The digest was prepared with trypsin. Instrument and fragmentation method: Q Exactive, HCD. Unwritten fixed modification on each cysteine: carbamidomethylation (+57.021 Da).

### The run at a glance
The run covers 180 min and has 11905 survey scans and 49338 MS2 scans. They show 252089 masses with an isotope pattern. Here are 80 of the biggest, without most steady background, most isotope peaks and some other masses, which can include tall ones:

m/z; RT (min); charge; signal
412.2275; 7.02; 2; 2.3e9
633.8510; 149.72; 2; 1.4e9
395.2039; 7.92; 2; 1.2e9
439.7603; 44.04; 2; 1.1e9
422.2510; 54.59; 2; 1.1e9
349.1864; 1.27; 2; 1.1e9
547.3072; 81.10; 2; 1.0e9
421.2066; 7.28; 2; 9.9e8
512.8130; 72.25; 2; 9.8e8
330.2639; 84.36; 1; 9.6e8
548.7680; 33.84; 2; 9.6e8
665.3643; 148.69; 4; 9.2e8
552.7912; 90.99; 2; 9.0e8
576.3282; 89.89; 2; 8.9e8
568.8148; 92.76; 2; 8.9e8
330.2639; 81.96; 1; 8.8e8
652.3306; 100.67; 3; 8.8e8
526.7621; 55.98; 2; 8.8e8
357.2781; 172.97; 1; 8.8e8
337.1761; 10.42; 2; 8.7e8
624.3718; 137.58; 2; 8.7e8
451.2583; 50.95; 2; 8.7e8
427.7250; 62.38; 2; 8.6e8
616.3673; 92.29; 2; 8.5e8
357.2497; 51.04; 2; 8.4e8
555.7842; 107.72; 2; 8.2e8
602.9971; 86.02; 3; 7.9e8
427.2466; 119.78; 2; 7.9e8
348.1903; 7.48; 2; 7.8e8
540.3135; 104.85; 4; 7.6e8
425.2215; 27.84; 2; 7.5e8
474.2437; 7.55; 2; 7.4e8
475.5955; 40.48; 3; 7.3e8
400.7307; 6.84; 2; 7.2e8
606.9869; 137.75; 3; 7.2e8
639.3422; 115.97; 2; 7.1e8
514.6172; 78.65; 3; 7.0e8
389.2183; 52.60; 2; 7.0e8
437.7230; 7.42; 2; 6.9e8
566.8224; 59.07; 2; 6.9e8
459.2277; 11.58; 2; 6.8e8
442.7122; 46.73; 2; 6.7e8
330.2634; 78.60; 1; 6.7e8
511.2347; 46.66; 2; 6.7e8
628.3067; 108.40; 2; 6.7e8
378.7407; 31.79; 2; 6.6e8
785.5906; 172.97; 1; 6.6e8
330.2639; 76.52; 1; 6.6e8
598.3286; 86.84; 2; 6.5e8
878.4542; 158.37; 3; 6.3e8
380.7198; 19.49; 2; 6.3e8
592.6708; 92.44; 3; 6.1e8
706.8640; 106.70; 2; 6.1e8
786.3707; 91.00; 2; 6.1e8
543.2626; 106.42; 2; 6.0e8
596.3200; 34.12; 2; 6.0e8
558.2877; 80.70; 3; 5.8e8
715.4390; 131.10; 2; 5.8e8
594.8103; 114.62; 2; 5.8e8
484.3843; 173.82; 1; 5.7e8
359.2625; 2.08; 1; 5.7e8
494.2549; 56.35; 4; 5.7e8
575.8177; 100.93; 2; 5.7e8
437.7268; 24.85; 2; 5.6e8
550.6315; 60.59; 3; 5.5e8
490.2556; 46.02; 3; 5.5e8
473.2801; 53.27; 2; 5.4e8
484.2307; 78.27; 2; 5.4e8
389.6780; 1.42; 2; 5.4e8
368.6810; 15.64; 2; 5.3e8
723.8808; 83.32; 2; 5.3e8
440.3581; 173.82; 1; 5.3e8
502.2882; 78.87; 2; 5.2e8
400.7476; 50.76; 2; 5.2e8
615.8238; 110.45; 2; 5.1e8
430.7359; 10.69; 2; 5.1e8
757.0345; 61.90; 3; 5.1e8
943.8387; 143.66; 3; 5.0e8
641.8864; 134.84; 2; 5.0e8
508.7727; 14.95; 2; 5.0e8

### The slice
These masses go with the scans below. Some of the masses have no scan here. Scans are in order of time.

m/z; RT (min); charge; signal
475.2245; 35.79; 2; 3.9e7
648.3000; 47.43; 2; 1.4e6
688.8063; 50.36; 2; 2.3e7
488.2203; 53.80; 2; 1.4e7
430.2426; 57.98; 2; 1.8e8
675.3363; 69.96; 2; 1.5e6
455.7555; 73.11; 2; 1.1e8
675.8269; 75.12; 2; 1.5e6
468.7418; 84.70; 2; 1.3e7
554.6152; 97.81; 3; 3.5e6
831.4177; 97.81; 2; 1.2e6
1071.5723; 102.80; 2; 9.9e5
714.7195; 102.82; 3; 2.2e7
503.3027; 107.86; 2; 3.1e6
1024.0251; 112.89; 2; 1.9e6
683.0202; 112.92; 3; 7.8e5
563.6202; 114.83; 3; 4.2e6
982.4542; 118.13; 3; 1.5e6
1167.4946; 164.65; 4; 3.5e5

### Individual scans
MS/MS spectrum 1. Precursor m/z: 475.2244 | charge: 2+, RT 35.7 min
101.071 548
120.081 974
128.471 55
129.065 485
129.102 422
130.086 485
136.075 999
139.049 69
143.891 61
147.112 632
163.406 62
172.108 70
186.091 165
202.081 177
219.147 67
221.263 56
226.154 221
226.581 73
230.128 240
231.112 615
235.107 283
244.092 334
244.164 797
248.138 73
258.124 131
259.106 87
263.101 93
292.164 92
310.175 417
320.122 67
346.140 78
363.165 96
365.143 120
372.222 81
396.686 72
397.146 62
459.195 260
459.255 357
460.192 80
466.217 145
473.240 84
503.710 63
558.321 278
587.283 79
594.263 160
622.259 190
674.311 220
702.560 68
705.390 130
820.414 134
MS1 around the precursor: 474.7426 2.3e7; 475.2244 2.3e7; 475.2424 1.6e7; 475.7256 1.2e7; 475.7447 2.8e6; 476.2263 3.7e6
Peptide: QFSNYYK (very strong)
Peaks accounted for: a1+ at 101.071, immonium F at 120.081, y1-H2O+ at 129.102, y1-NH3+ at 130.086, immonium Y at 136.075, y1+ at 147.112, int(SN) at 202.081, int(FS) at 235.107, a2+ at 248.138, b2-H2O+ at 258.124, b2-NH3+ at 259.106, y2-H2O+ at 292.164, y2+ at 310.175, b3-NH3+ at 346.140, b3+ at 363.165, int(SNY) at 365.143, b4-H2O+ at 459.195, precursor-H2O++ at 466.217, y3+ at 473.240, y4+ at 587.283, b5-H2O+ at 622.259, y5+ at 674.311

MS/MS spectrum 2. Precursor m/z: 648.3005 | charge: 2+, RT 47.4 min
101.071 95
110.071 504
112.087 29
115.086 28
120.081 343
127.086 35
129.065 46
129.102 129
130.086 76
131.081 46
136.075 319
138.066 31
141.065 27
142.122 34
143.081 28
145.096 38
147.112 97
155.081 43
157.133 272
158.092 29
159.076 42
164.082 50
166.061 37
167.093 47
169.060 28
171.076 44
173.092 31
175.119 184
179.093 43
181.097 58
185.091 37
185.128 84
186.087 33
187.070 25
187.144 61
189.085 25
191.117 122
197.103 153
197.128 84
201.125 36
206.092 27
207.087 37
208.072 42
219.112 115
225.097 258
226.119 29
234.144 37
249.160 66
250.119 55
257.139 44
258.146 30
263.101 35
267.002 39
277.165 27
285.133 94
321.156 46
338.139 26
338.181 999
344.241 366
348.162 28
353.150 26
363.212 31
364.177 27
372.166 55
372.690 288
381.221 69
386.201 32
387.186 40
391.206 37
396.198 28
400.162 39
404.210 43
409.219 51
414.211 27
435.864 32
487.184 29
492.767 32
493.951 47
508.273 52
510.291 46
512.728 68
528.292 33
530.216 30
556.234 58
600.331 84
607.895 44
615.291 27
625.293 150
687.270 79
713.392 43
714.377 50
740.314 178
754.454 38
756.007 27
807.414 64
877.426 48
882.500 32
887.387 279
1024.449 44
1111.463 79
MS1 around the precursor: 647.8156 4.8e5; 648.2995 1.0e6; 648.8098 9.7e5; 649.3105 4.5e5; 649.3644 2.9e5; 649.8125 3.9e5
Peptide: AISHFDATDYR (very strong)
Peaks accounted for: immonium H at 110.071, immonium R-NH3 at 112.087, immonium F at 120.081, immonium Y at 136.075, int(AT-CO) at 145.096, int(AT-H2O) at 155.081, a2+ at 157.133, y1-NH3+ at 158.092, int(DA-CO) at 159.076, int(AT) at 173.092, y1+ at 175.119, b2+ at 185.128, int(DA) at 187.070, int(SH-CO) at 197.103, int(IS) at 201.125, int(SH-H2O) at 207.087, int(SH) at 225.097, int(HF-CO) at 257.139, int(FD) at 263.101, int(HF) at 285.133, y2-NH3+ at 321.156, y2+ at 338.181, int(SHF) at 372.166, a4+ at 381.221, b4-H2O+ at 391.206, int(HFD) at 400.162, b4+ at 409.219, y8++ at 512.728, y5+ at 625.293, y6+ at 740.314, y7+ at 887.387, y8+ at 1024.449

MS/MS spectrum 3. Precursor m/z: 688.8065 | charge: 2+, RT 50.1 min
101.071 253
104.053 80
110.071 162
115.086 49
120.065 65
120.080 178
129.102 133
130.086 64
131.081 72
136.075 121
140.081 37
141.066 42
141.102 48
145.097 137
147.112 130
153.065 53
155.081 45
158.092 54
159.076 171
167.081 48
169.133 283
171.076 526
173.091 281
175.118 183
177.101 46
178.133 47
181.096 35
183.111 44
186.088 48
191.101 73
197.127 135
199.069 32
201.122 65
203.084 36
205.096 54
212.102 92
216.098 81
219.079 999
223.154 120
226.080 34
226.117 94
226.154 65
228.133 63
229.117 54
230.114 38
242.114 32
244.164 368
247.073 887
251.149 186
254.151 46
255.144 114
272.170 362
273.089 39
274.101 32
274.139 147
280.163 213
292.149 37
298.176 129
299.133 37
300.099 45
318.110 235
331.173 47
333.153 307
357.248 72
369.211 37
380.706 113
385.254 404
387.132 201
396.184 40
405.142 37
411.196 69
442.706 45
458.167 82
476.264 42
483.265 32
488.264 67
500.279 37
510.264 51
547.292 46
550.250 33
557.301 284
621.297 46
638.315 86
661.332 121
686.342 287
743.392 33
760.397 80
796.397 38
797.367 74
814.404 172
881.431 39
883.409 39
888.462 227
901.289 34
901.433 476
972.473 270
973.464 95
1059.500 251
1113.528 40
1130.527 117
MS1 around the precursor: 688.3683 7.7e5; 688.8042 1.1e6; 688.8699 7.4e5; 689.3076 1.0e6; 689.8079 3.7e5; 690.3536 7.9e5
Peptide: DMASASQEGDLPR (very strong)
Peaks accounted for: immonium Q at 101.071, immonium M at 104.053, int(AS-CO) at 131.081, int(AS-H2O) at 141.066, y1-NH3+ at 158.092, int(AS) at 159.076, y1+ at 175.118, int(DL-CO) at 201.122, int(MA) at 203.084, int(ASA-H2O) at 212.102, int(SQ) at 216.098, a2+ at 219.079, int(DL) at 229.117, int(ASA) at 230.114, b2+ at 247.073, y2-NH3+ at 255.144, y2+ at 272.170, b3-H2O+ at 300.099, b3+ at 318.110, y3+ at 385.254, b4-H2O+ at 387.132, b4+ at 405.142, y8-NH3++ at 442.706, b5-H2O+ at 458.167, y4+ at 500.279, y5+ at 557.301, y6+ at 686.342, y7-H2O+ at 796.397, y7-NH3+ at 797.367, y7+ at 814.404, y8+ at 901.433, y9+ at 972.473, y10+ at 1059.500

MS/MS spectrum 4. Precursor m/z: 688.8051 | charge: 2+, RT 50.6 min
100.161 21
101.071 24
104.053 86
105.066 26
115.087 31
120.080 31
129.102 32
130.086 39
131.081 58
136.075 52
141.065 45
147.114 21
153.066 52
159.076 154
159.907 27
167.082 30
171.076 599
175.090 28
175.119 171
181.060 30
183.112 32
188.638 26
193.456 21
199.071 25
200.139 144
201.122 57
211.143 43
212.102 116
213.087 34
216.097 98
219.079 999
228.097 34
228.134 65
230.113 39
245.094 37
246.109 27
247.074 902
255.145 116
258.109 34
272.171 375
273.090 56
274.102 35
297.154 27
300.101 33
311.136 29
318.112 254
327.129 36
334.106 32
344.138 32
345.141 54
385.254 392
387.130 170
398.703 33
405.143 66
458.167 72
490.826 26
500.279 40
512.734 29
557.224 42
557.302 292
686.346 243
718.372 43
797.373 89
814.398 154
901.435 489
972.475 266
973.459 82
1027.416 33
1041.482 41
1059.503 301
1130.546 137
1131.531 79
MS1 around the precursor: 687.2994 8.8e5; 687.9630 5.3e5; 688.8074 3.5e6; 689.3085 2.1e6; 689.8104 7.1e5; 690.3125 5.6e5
The same precursor as scan 3. Recurring here: that scan's y3+, y4+, y5+, y6+, y7+, y8+, y9+ and y10+.
Peptide: DMASASQEGDLPR (very strong)
Peaks accounted for: immonium Q at 101.071, immonium M at 104.053, int(AS-CO) at 131.081, int(AS-H2O) at 141.065, int(AS) at 159.076, y1+ at 175.119, int(LP) at 211.143, int(ASA-H2O) at 212.102, int(SQ) at 216.097, a2+ at 219.079, int(SAS-H2O) at 228.097, int(ASA) at 230.113, int(SAS) at 246.109, b2+ at 247.074, y2-NH3+ at 255.145, int(QE) at 258.109, y2+ at 272.171, b3-H2O+ at 300.101, b3+ at 318.112, int(SQE-H2O) at 327.129, int(SQE) at 345.141, y3+ at 385.254, b4-H2O+ at 387.130, y7-H2O++ at 398.703, b4+ at 405.143, b5-H2O+ at 458.167, y4+ at 500.279, y5+ at 557.302, y6+ at 686.346, y7-NH3+ at 797.373, y7+ at 814.398, y8+ at 901.435, y9+ at 972.475, y10+ at 1059.503, y11+ at 1130.546

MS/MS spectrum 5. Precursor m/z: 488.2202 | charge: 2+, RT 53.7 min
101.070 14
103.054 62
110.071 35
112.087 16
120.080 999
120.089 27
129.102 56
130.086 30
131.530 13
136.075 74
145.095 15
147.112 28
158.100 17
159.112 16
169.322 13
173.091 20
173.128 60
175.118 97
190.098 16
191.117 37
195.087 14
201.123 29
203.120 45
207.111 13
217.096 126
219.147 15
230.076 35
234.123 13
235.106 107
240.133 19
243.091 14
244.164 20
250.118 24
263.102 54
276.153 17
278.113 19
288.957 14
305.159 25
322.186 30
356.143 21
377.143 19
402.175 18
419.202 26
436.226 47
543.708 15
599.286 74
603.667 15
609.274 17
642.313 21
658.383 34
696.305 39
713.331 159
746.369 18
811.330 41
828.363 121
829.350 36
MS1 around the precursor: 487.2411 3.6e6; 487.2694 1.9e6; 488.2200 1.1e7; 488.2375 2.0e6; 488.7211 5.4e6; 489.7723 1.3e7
Peptide: FDNYNFR (very strong)
Peaks accounted for: immonium R-NH3 at 112.087, immonium F at 120.080, immonium Y at 136.075, y1+ at 175.118, int(DN) at 230.076, a2+ at 235.106, int(NY-CO) at 250.118, b2+ at 263.102, int(NY) at 278.113, y2-NH3+ at 305.159, y2+ at 322.186, b3+ at 377.143, y3-NH3+ at 419.202, y3+ at 436.226, y4+ at 599.286, y5-NH3+ at 696.305, y5+ at 713.331, y6-NH3+ at 811.330, y6+ at 828.363

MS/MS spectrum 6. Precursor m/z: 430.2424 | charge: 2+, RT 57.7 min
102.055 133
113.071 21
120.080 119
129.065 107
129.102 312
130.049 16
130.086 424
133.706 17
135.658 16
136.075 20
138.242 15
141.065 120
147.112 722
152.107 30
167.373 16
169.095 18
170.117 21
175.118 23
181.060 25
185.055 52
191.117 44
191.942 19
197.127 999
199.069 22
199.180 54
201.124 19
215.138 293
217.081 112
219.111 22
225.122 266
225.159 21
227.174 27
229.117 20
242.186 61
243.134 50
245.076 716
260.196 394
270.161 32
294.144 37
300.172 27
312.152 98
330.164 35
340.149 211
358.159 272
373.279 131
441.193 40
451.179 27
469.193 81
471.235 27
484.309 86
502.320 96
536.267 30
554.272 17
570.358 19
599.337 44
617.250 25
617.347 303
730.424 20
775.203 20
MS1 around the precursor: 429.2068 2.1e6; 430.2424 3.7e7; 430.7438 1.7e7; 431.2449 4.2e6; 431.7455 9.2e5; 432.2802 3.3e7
Peptide: ELDEIIK (very strong)
Peaks accounted for: a1+ at 102.055, y1-H2O+ at 129.102, y1-NH3+ at 130.086, y1+ at 147.112, int(II-CO) at 199.180, int(LD-CO) at 201.124, a2+ at 215.138, int(DE-CO) at 217.081, b2-H2O+ at 225.122, int(II) at 227.174, int(LD) at 229.117, y2-H2O+ at 242.186, b2+ at 243.134, int(DE) at 245.076, y2+ at 260.196, y5-H2O++ at 300.172, a3+ at 330.164, b3-H2O+ at 340.149, b3+ at 358.159, y3+ at 373.279, b4-H2O+ at 469.193, y4-H2O+ at 484.309, y4+ at 502.320, y5-H2O+ at 599.337, y5+ at 617.347, y6+ at 730.424

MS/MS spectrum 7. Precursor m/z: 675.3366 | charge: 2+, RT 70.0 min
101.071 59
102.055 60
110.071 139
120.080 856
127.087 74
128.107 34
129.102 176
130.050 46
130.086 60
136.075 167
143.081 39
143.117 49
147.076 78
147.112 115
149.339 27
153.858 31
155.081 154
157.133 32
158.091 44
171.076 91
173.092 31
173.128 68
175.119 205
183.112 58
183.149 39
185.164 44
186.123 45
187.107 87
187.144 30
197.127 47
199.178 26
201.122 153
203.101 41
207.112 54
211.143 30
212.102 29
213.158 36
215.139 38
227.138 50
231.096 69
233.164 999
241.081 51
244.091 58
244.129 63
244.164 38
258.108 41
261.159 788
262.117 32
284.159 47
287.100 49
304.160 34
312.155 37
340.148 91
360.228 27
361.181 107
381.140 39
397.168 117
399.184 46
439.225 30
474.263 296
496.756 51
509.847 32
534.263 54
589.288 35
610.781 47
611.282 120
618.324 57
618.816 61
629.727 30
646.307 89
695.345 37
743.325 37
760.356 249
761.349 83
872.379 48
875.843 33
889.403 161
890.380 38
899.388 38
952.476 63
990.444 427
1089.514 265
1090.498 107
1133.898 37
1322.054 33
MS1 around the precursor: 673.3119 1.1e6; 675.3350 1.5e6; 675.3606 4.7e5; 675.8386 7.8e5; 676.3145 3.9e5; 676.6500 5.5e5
Peptide: FLVTENGDIGER (moderate); or FLVTENGEVGER (very weak)
The evidence is split between these peptides.
Peaks accounted for (top candidate): immonium E at 102.055, immonium F at 120.080, y1-NH3+ at 158.091, int(VT-CO) at 173.128, y1+ at 175.119, int(VT-H2O) at 183.112, int(LV-CO) at 185.164, int(VT) at 201.122, int(TE-CO) at 203.101, int(LV) at 213.158, int(TE) at 231.096, a2+ at 233.164, int(EN) at 244.091, b2+ at 261.159, int(NGD) at 287.100, y2+ at 304.160, b3+ at 360.228, y3+ at 361.181, y4+ at 474.263, y5+ at 589.288, y6+ at 646.307, y7-NH3+ at 743.325, y7+ at 760.356, y8-NH3+ at 872.379, y8+ at 889.403, y9+ at 990.444, y10+ at 1089.514

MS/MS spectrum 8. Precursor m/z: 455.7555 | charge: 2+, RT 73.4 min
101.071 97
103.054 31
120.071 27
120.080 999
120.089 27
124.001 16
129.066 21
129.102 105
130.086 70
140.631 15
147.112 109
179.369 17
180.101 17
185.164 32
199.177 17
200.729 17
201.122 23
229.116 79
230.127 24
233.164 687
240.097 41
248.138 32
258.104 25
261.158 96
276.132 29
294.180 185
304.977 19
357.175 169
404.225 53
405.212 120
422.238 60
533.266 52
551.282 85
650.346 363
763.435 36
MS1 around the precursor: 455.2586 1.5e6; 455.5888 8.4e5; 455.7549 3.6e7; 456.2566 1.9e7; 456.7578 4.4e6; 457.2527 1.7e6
Peptide: FIVEQFK (very strong)
Peaks accounted for: immonium Q at 101.071, immonium F at 120.080, y1-H2O+ at 129.102, y1-NH3+ at 130.086, y1+ at 147.112, int(VE-CO) at 201.122, int(VE) at 229.116, a2+ at 233.164, int(QF-CO) at 248.138, b2+ at 261.158, int(QF) at 276.132, y2+ at 294.180, int(VEQ) at 357.175, y3-H2O+ at 404.225, y3-NH3+ at 405.212, y3+ at 422.238, y4-H2O+ at 533.266, y4+ at 551.282, y5+ at 650.346, y6+ at 763.435

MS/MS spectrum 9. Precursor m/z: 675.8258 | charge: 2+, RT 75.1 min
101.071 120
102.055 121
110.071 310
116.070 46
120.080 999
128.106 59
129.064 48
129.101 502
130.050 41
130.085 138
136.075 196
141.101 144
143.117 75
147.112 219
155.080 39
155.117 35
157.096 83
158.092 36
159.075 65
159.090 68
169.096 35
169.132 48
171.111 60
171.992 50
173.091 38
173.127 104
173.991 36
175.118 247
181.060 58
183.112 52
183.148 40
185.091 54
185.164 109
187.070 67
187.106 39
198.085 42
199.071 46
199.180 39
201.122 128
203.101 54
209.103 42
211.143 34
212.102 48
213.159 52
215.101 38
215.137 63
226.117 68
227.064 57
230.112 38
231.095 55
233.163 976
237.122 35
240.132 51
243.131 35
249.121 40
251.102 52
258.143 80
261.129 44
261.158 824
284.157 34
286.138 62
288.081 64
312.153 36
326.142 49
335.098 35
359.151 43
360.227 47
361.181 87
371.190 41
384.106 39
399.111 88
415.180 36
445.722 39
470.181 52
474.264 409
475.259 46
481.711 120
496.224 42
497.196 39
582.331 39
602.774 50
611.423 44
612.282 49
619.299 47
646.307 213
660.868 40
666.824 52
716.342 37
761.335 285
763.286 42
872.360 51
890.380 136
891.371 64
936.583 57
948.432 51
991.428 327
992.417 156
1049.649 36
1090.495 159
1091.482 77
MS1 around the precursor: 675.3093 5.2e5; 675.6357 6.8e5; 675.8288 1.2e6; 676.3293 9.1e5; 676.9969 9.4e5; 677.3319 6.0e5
Peptide: FLVTEN[+0.9840]GDIGER (very strong)
Peaks accounted for: immonium E at 102.055, immonium F at 120.080, int(IG-CO) at 143.117, y1-NH3+ at 158.092, int(GE-CO) at 159.075, int(IG) at 171.111, int(VT-CO) at 173.127, y1+ at 175.118, int(VT-H2O) at 183.112, int(LV-CO) at 185.164, int(GE) at 187.070, int(VT) at 201.122, int(TE-CO) at 203.101, int(LV) at 213.159, int(TE) at 231.095, a2+ at 233.163, b2+ at 261.158, int(GDI) at 286.138, int(N[+0.9840]GD) at 288.081, b3+ at 360.227, y3+ at 361.181, int(DIGE) at 415.180, y4+ at 474.264, y6+ at 646.307, precursor-H2O++ at 666.824, y7+ at 761.335, y8+ at 890.380, y9+ at 991.428, y10+ at 1090.495

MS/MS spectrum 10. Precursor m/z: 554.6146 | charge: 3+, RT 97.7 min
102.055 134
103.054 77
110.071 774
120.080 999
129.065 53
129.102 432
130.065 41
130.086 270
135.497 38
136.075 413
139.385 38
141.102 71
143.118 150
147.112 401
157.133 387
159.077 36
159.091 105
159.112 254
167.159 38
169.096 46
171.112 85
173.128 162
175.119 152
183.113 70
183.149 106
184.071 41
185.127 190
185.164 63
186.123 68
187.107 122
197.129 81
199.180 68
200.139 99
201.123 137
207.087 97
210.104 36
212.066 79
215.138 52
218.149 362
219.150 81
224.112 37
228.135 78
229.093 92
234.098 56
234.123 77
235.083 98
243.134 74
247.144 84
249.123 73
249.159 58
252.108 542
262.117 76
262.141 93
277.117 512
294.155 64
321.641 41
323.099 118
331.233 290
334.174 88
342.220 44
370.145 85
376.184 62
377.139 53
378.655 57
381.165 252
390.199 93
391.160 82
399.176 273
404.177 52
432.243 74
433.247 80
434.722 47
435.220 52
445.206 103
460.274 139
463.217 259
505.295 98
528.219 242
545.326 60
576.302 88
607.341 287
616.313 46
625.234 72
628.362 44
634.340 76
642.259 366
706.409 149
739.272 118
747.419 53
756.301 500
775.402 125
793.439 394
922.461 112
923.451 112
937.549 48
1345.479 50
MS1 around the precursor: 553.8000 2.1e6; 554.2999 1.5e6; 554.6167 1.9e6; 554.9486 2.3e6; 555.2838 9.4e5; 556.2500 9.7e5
Peptide: HNFENNLSVFEIAK (very strong)
Peaks accounted for: immonium E at 102.055, immonium H at 110.071, immonium F at 120.080, y1-H2O+ at 129.102, y1-NH3+ at 130.086, y1+ at 147.112, int(IA-CO) at 157.133, int(SV-CO) at 159.112, int(SV-H2O) at 169.096, int(IA) at 185.127, int(SV) at 187.107, y2-H2O+ at 200.139, y2-NH3+ at 201.123, int(EI-CO) at 215.138, y2+ at 218.149, int(VF-CO) at 219.150, a2+ at 224.112, int(NL) at 228.135, int(NN) at 229.093, b2-H2O+ at 234.098, int(NF-CO) at 234.123, b2-NH3+ at 235.083, int(EI) at 243.134, int(VF) at 247.144, int(FE-CO) at 249.123, b2+ at 252.108, int(NF) at 262.117, int(FE) at 277.117, y3+ at 331.233, int(SVF) at 334.174, b6-NH3++ at 370.145, int(VFE) at 376.184, b6++ at 378.655, b3-H2O+ at 381.165, int(FEI) at 390.199, int(NFE) at 391.160, b3+ at 399.176, y4+ at 460.274, int(SVFE) at 463.217, b4+ at 528.219, y5+ at 607.341, b5-NH3+ at 625.234, b5+ at 642.259, y6+ at 706.409, b6-NH3+ at 739.272, b6+ at 756.301, y7+ at 793.439

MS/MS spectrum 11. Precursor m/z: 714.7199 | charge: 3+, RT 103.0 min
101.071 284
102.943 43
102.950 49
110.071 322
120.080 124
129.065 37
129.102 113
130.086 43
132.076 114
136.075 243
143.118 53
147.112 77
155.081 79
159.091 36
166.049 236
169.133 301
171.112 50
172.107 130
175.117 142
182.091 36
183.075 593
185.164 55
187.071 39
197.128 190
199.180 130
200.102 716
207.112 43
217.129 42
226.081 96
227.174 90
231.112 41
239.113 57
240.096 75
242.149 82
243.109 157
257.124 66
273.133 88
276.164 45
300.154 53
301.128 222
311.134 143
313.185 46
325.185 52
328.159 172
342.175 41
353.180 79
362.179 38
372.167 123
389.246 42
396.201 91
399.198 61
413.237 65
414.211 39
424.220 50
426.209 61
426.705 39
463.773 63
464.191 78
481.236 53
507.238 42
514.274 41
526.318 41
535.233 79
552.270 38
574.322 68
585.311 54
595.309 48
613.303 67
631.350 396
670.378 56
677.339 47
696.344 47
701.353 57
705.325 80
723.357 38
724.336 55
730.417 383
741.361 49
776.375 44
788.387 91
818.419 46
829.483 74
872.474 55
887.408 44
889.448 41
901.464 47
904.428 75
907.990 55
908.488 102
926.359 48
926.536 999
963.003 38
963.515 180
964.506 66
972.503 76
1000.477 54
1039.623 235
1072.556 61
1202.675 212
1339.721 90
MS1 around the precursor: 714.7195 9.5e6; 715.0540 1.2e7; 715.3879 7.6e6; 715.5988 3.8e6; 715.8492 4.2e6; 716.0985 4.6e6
Peptide: AQQAGLAYHYLPVVGGQLTR (very strong)
Peaks accounted for: immonium Q at 101.071, immonium H at 110.071, int(AG) at 129.065, immonium Y at 136.075, int(GL-CO) at 143.118, int(PV-CO) at 169.133, int(GL) at 171.112, a2+ at 172.107, y1+ at 175.117, b2-H2O+ at 182.091, b2-NH3+ at 183.075, int(PV) at 197.128, b2+ at 200.102, int(QL) at 242.149, int(GGQ) at 243.109, int(QQ) at 257.124, int(YH-CO) at 273.133, y2+ at 276.164, int(YH) at 301.128, b3-NH3+ at 311.134, int(AGLA) at 313.185, b3+ at 328.159, int(VGGQ) at 342.175, int(AYH) at 372.167, y3+ at 389.246, b4+ at 399.198, int(HYL) at 414.211, y9++ at 463.773, int(YHY) at 464.191, b10++ at 552.270, y5+ at 574.322, y6+ at 631.350, y12++ at 670.378, y7+ at 730.417, y8+ at 829.483, y16++ at 872.474, y17++ at 907.990, y17++ iso1 at 908.488, y9+ at 926.536, y18-H2O++ at 963.003, y18-NH3++ at 963.515, y10+ at 1039.623, y11+ at 1202.675, y12+ at 1339.721

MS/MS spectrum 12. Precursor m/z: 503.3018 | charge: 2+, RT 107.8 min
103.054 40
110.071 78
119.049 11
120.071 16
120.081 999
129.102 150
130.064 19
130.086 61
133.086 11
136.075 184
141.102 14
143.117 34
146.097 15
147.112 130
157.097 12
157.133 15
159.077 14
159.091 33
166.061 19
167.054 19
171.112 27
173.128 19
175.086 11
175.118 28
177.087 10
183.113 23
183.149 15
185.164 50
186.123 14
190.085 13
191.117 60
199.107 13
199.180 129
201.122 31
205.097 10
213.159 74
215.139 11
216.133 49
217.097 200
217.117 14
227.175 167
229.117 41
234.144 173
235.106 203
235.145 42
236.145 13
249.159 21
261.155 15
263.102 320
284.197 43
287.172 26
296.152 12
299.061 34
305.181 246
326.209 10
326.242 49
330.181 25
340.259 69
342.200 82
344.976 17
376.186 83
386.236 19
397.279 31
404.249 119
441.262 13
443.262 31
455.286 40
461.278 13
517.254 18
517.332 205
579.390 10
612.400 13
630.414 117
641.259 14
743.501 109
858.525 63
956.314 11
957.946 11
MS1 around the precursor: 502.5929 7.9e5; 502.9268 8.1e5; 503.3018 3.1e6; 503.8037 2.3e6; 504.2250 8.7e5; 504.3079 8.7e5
Peptide: FDLILVASK (very strong)
Peaks accounted for: immonium F at 120.081, y1-H2O+ at 129.102, y1-NH3+ at 130.086, int(VA-CO) at 143.117, y1+ at 147.112, int(AS) at 159.077, int(VA) at 171.112, int(LV-CO) at 185.164, int(LI-CO) at 199.180, int(DL-CO) at 201.122, int(LV) at 213.159, y2-H2O+ at 216.133, y2-NH3+ at 217.117, int(LI) at 227.175, int(DL) at 229.117, y2+ at 234.144, a2+ at 235.106, y2+ iso1 at 235.145, b2+ at 263.102, int(LVA) at 284.197, y3-H2O+ at 287.172, y3+ at 305.181, int(ILV) at 326.242, int(LIL) at 340.259, int(DLI) at 342.200, b3+ at 376.186, y4-H2O+ at 386.236, int(ILVA) at 397.279, y4+ at 404.249, int(DLIL) at 455.286, y5+ at 517.332, y6+ at 630.414, y7+ at 743.501, y8+ at 858.525

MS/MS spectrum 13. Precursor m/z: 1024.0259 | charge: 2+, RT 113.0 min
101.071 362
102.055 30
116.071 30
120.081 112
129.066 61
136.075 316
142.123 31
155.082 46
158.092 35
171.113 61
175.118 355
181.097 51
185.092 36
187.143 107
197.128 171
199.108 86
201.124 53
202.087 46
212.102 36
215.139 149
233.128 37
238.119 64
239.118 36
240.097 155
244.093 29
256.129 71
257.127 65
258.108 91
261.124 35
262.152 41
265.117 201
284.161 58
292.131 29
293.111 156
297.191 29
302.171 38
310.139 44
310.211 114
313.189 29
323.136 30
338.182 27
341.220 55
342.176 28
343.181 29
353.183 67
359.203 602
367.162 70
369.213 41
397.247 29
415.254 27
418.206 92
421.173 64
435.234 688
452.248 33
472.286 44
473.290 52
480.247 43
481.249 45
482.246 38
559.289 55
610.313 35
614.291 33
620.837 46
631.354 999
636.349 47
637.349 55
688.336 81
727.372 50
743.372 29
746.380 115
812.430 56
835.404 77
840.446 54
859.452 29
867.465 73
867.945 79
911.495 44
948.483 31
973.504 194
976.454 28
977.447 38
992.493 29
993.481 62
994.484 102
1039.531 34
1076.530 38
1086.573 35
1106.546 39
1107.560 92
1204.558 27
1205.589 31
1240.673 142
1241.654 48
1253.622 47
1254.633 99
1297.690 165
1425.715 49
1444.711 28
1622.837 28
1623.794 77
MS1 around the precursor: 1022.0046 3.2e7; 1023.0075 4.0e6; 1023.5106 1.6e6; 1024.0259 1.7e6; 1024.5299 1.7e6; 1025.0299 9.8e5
Peptide: ITLSSTM[+15.9949]GPGINLDPVPYR (very strong)
Peaks accounted for: immonium Y at 136.075, int(GP) at 155.082, y1-NH3+ at 158.092, int(GI) at 171.113, y1+ at 175.118, a2+ at 187.143, b2-H2O+ at 197.128, int(LS) at 201.124, int(GPG) at 212.102, b2+ at 215.139, int(PY-CO) at 233.128, int(PY) at 261.124, int(TLS-H2O) at 284.161, int(TLS) at 302.171, b3-H2O+ at 310.211, y2+ at 338.182, int(INL) at 341.220, b4-H2O+ at 397.247, b4+ at 415.254, y3-NH3+ at 418.206, y3+ at 435.234, y11++ at 620.837, y5+ at 631.354, y6+ at 746.380, b9-CH4SO+ at 840.446, y7+ at 859.452, y8+ at 973.504, y11+ at 1240.673, y12+ at 1297.690, y13+ at 1444.711

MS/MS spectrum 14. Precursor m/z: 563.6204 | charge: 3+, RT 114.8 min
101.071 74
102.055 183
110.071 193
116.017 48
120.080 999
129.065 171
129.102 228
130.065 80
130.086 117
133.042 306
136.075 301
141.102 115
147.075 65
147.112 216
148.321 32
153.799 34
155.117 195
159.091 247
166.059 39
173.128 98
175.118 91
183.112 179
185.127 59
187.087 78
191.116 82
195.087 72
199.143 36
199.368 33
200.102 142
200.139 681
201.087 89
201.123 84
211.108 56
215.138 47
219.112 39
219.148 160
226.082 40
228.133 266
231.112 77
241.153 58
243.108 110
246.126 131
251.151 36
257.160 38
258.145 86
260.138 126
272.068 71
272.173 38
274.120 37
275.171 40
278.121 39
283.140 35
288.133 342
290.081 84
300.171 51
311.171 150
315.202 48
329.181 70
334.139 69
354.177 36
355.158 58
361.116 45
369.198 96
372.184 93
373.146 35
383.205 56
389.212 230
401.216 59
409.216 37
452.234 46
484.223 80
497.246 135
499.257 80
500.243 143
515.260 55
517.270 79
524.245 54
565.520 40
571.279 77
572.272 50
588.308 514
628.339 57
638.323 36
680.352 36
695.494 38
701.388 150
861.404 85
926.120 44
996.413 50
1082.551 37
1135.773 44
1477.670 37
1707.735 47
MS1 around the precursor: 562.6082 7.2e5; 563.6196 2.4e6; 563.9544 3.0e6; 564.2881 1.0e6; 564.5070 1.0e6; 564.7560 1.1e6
Peptide: NITWLAECIAQNQK (very strong)
Peaks accounted for: immonium Q at 101.071, immonium E at 102.055, y1-H2O+ at 129.102, y1-NH3+ at 130.086, immonium C(cam) at 133.042, y1+ at 147.112, immonium W at 159.091, a2+ at 200.139, b2-NH3+ at 211.108, b2+ at 228.133, y2-H2O+ at 257.160, y2-NH3+ at 258.145, y2+ at 275.171, b3-H2O+ at 311.171, b3+ at 329.181, int(AEC) at 361.116, y3-NH3+ at 372.184, int(ITW-H2O) at 383.205, y3+ at 389.212, int(ITW) at 401.216, b4-H2O+ at 497.246, y4-H2O+ at 499.257, y4-NH3+ at 500.243, b4+ at 515.260, y4+ at 517.270, y5-NH3+ at 571.279, y5+ at 588.308, b5+ at 628.339, y6+ at 701.388

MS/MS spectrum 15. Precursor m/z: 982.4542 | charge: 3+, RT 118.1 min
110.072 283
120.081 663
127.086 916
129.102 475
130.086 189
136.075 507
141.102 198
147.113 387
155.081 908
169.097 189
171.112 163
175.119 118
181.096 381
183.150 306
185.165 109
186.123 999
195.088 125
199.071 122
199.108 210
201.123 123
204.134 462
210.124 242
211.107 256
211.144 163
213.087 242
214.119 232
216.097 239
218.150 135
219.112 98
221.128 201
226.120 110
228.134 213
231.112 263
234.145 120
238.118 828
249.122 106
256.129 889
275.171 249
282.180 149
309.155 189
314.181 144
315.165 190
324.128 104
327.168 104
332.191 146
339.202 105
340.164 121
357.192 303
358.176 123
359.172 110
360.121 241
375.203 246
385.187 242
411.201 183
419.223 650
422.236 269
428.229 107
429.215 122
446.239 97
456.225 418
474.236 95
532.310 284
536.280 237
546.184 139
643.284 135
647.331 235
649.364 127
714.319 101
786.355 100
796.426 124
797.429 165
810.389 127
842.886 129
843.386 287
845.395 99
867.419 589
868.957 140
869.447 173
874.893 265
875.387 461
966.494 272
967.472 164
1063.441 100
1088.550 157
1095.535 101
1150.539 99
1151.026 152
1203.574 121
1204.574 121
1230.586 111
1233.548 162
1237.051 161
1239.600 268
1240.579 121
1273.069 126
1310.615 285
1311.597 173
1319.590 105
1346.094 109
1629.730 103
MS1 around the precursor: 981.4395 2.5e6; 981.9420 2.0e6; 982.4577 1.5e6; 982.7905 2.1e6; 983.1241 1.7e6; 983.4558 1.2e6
Peptide: unassigned

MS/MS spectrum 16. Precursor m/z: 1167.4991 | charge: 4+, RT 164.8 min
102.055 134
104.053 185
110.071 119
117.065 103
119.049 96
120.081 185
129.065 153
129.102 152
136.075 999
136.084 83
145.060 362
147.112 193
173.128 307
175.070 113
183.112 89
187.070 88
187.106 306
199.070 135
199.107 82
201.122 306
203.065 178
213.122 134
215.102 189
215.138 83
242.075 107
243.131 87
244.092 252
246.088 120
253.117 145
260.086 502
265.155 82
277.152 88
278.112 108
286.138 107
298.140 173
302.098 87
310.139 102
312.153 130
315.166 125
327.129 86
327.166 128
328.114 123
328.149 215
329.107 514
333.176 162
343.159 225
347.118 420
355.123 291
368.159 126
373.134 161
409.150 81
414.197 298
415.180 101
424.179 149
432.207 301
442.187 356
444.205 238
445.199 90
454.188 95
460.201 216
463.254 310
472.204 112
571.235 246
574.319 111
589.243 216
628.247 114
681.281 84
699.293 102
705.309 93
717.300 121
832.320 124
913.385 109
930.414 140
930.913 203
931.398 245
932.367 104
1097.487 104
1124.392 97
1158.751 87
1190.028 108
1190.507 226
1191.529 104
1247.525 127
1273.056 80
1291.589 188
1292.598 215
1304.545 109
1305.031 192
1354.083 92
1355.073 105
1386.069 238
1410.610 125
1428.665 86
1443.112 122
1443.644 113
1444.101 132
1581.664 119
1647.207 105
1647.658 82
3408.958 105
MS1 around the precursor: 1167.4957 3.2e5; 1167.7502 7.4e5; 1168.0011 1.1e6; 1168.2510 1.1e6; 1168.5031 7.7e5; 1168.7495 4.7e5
Peptide: SGDSLEGADVVDTEMNYLYNDGEFWHFM[+15.9949]HPESFEQLQADK (strong)
Peaks accounted for: immonium E at 102.055, immonium M at 104.053, immonium H at 110.071, a2+ at 117.065, immonium F at 120.081, int(GA) at 129.065, y1-H2O+ at 129.102, immonium Y at 136.075, b2+ at 145.060, y1+ at 147.112, int(SL-CO) at 173.128, int(DS-CO) at 175.070, int(SL-H2O) at 183.112, int(EG) at 187.070, int(DV-CO) at 187.106, int(SL) at 201.122, int(DS) at 203.065, int(DV) at 215.102, int(LE-CO) at 215.138, b3-H2O+ at 242.075, int(LE) at 243.131, int(GAD) at 244.092, int(MN) at 246.088, b3+ at 260.086, int(YL) at 277.152, int(NY) at 278.112, int(ADV) at 286.138, int(DGE) at 302.098, y3-H2O+ at 315.166, b4-H2O+ at 329.107, y3+ at 333.176, int(GADV) at 343.159, b4+ at 347.118, int(EGAD) at 373.134, int(MNY) at 409.150, a5+ at 432.207, b5-H2O+ at 442.187, y4-NH3+ at 444.205, b5+ at 460.201, b6-H2O+ at 571.235, y5+ at 574.319, b6+ at 589.243, b7-H2O+ at 628.247, b8-H2O+ at 699.293, b8+ at 717.300, b9+ at 832.320, b10-H2O+ at 913.385, y15++ at 930.414, y15++ iso1 at 930.913, b10+ at 931.398, y19++ at 1190.028, y20++ at 1247.525, y11+ at 1291.589, y11+ iso1 at 1292.598, y21++ at 1304.545, y22-CH4SO++ at 1354.083, y22++ at 1386.069, y12+ at 1428.665

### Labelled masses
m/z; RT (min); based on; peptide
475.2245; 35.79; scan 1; QFSNYYK
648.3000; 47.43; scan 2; AISHFDATDYR
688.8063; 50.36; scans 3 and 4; DMASASQEGDLPR
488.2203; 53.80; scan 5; FDNYNFR
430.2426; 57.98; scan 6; ELDEIIK
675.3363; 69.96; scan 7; FLVTENGDIGER (uncertain)
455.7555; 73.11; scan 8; FIVEQFK
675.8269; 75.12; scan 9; FLVTEN[+0.9840]GDIGER
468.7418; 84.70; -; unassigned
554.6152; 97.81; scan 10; HNFENNLSVFEIAK
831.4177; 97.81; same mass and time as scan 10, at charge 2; HNFENNLSVFEIAK
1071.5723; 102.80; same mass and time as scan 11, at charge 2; AQQAGLAYHYLPVVGGQLTR
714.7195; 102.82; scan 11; AQQAGLAYHYLPVVGGQLTR
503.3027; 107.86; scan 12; FDLILVASK
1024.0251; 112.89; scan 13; ITLSSTM[+15.9949]GPGINLDPVPYR
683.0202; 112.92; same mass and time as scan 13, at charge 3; ITLSSTM[+15.9949]GPGINLDPVPYR
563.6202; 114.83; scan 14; NITWLAECIAQNQK
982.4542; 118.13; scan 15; unassigned
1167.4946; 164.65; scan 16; SGDSLEGADVVDTEMNYLYNDGEFWHFM[+15.9949]HPESFEQLQADK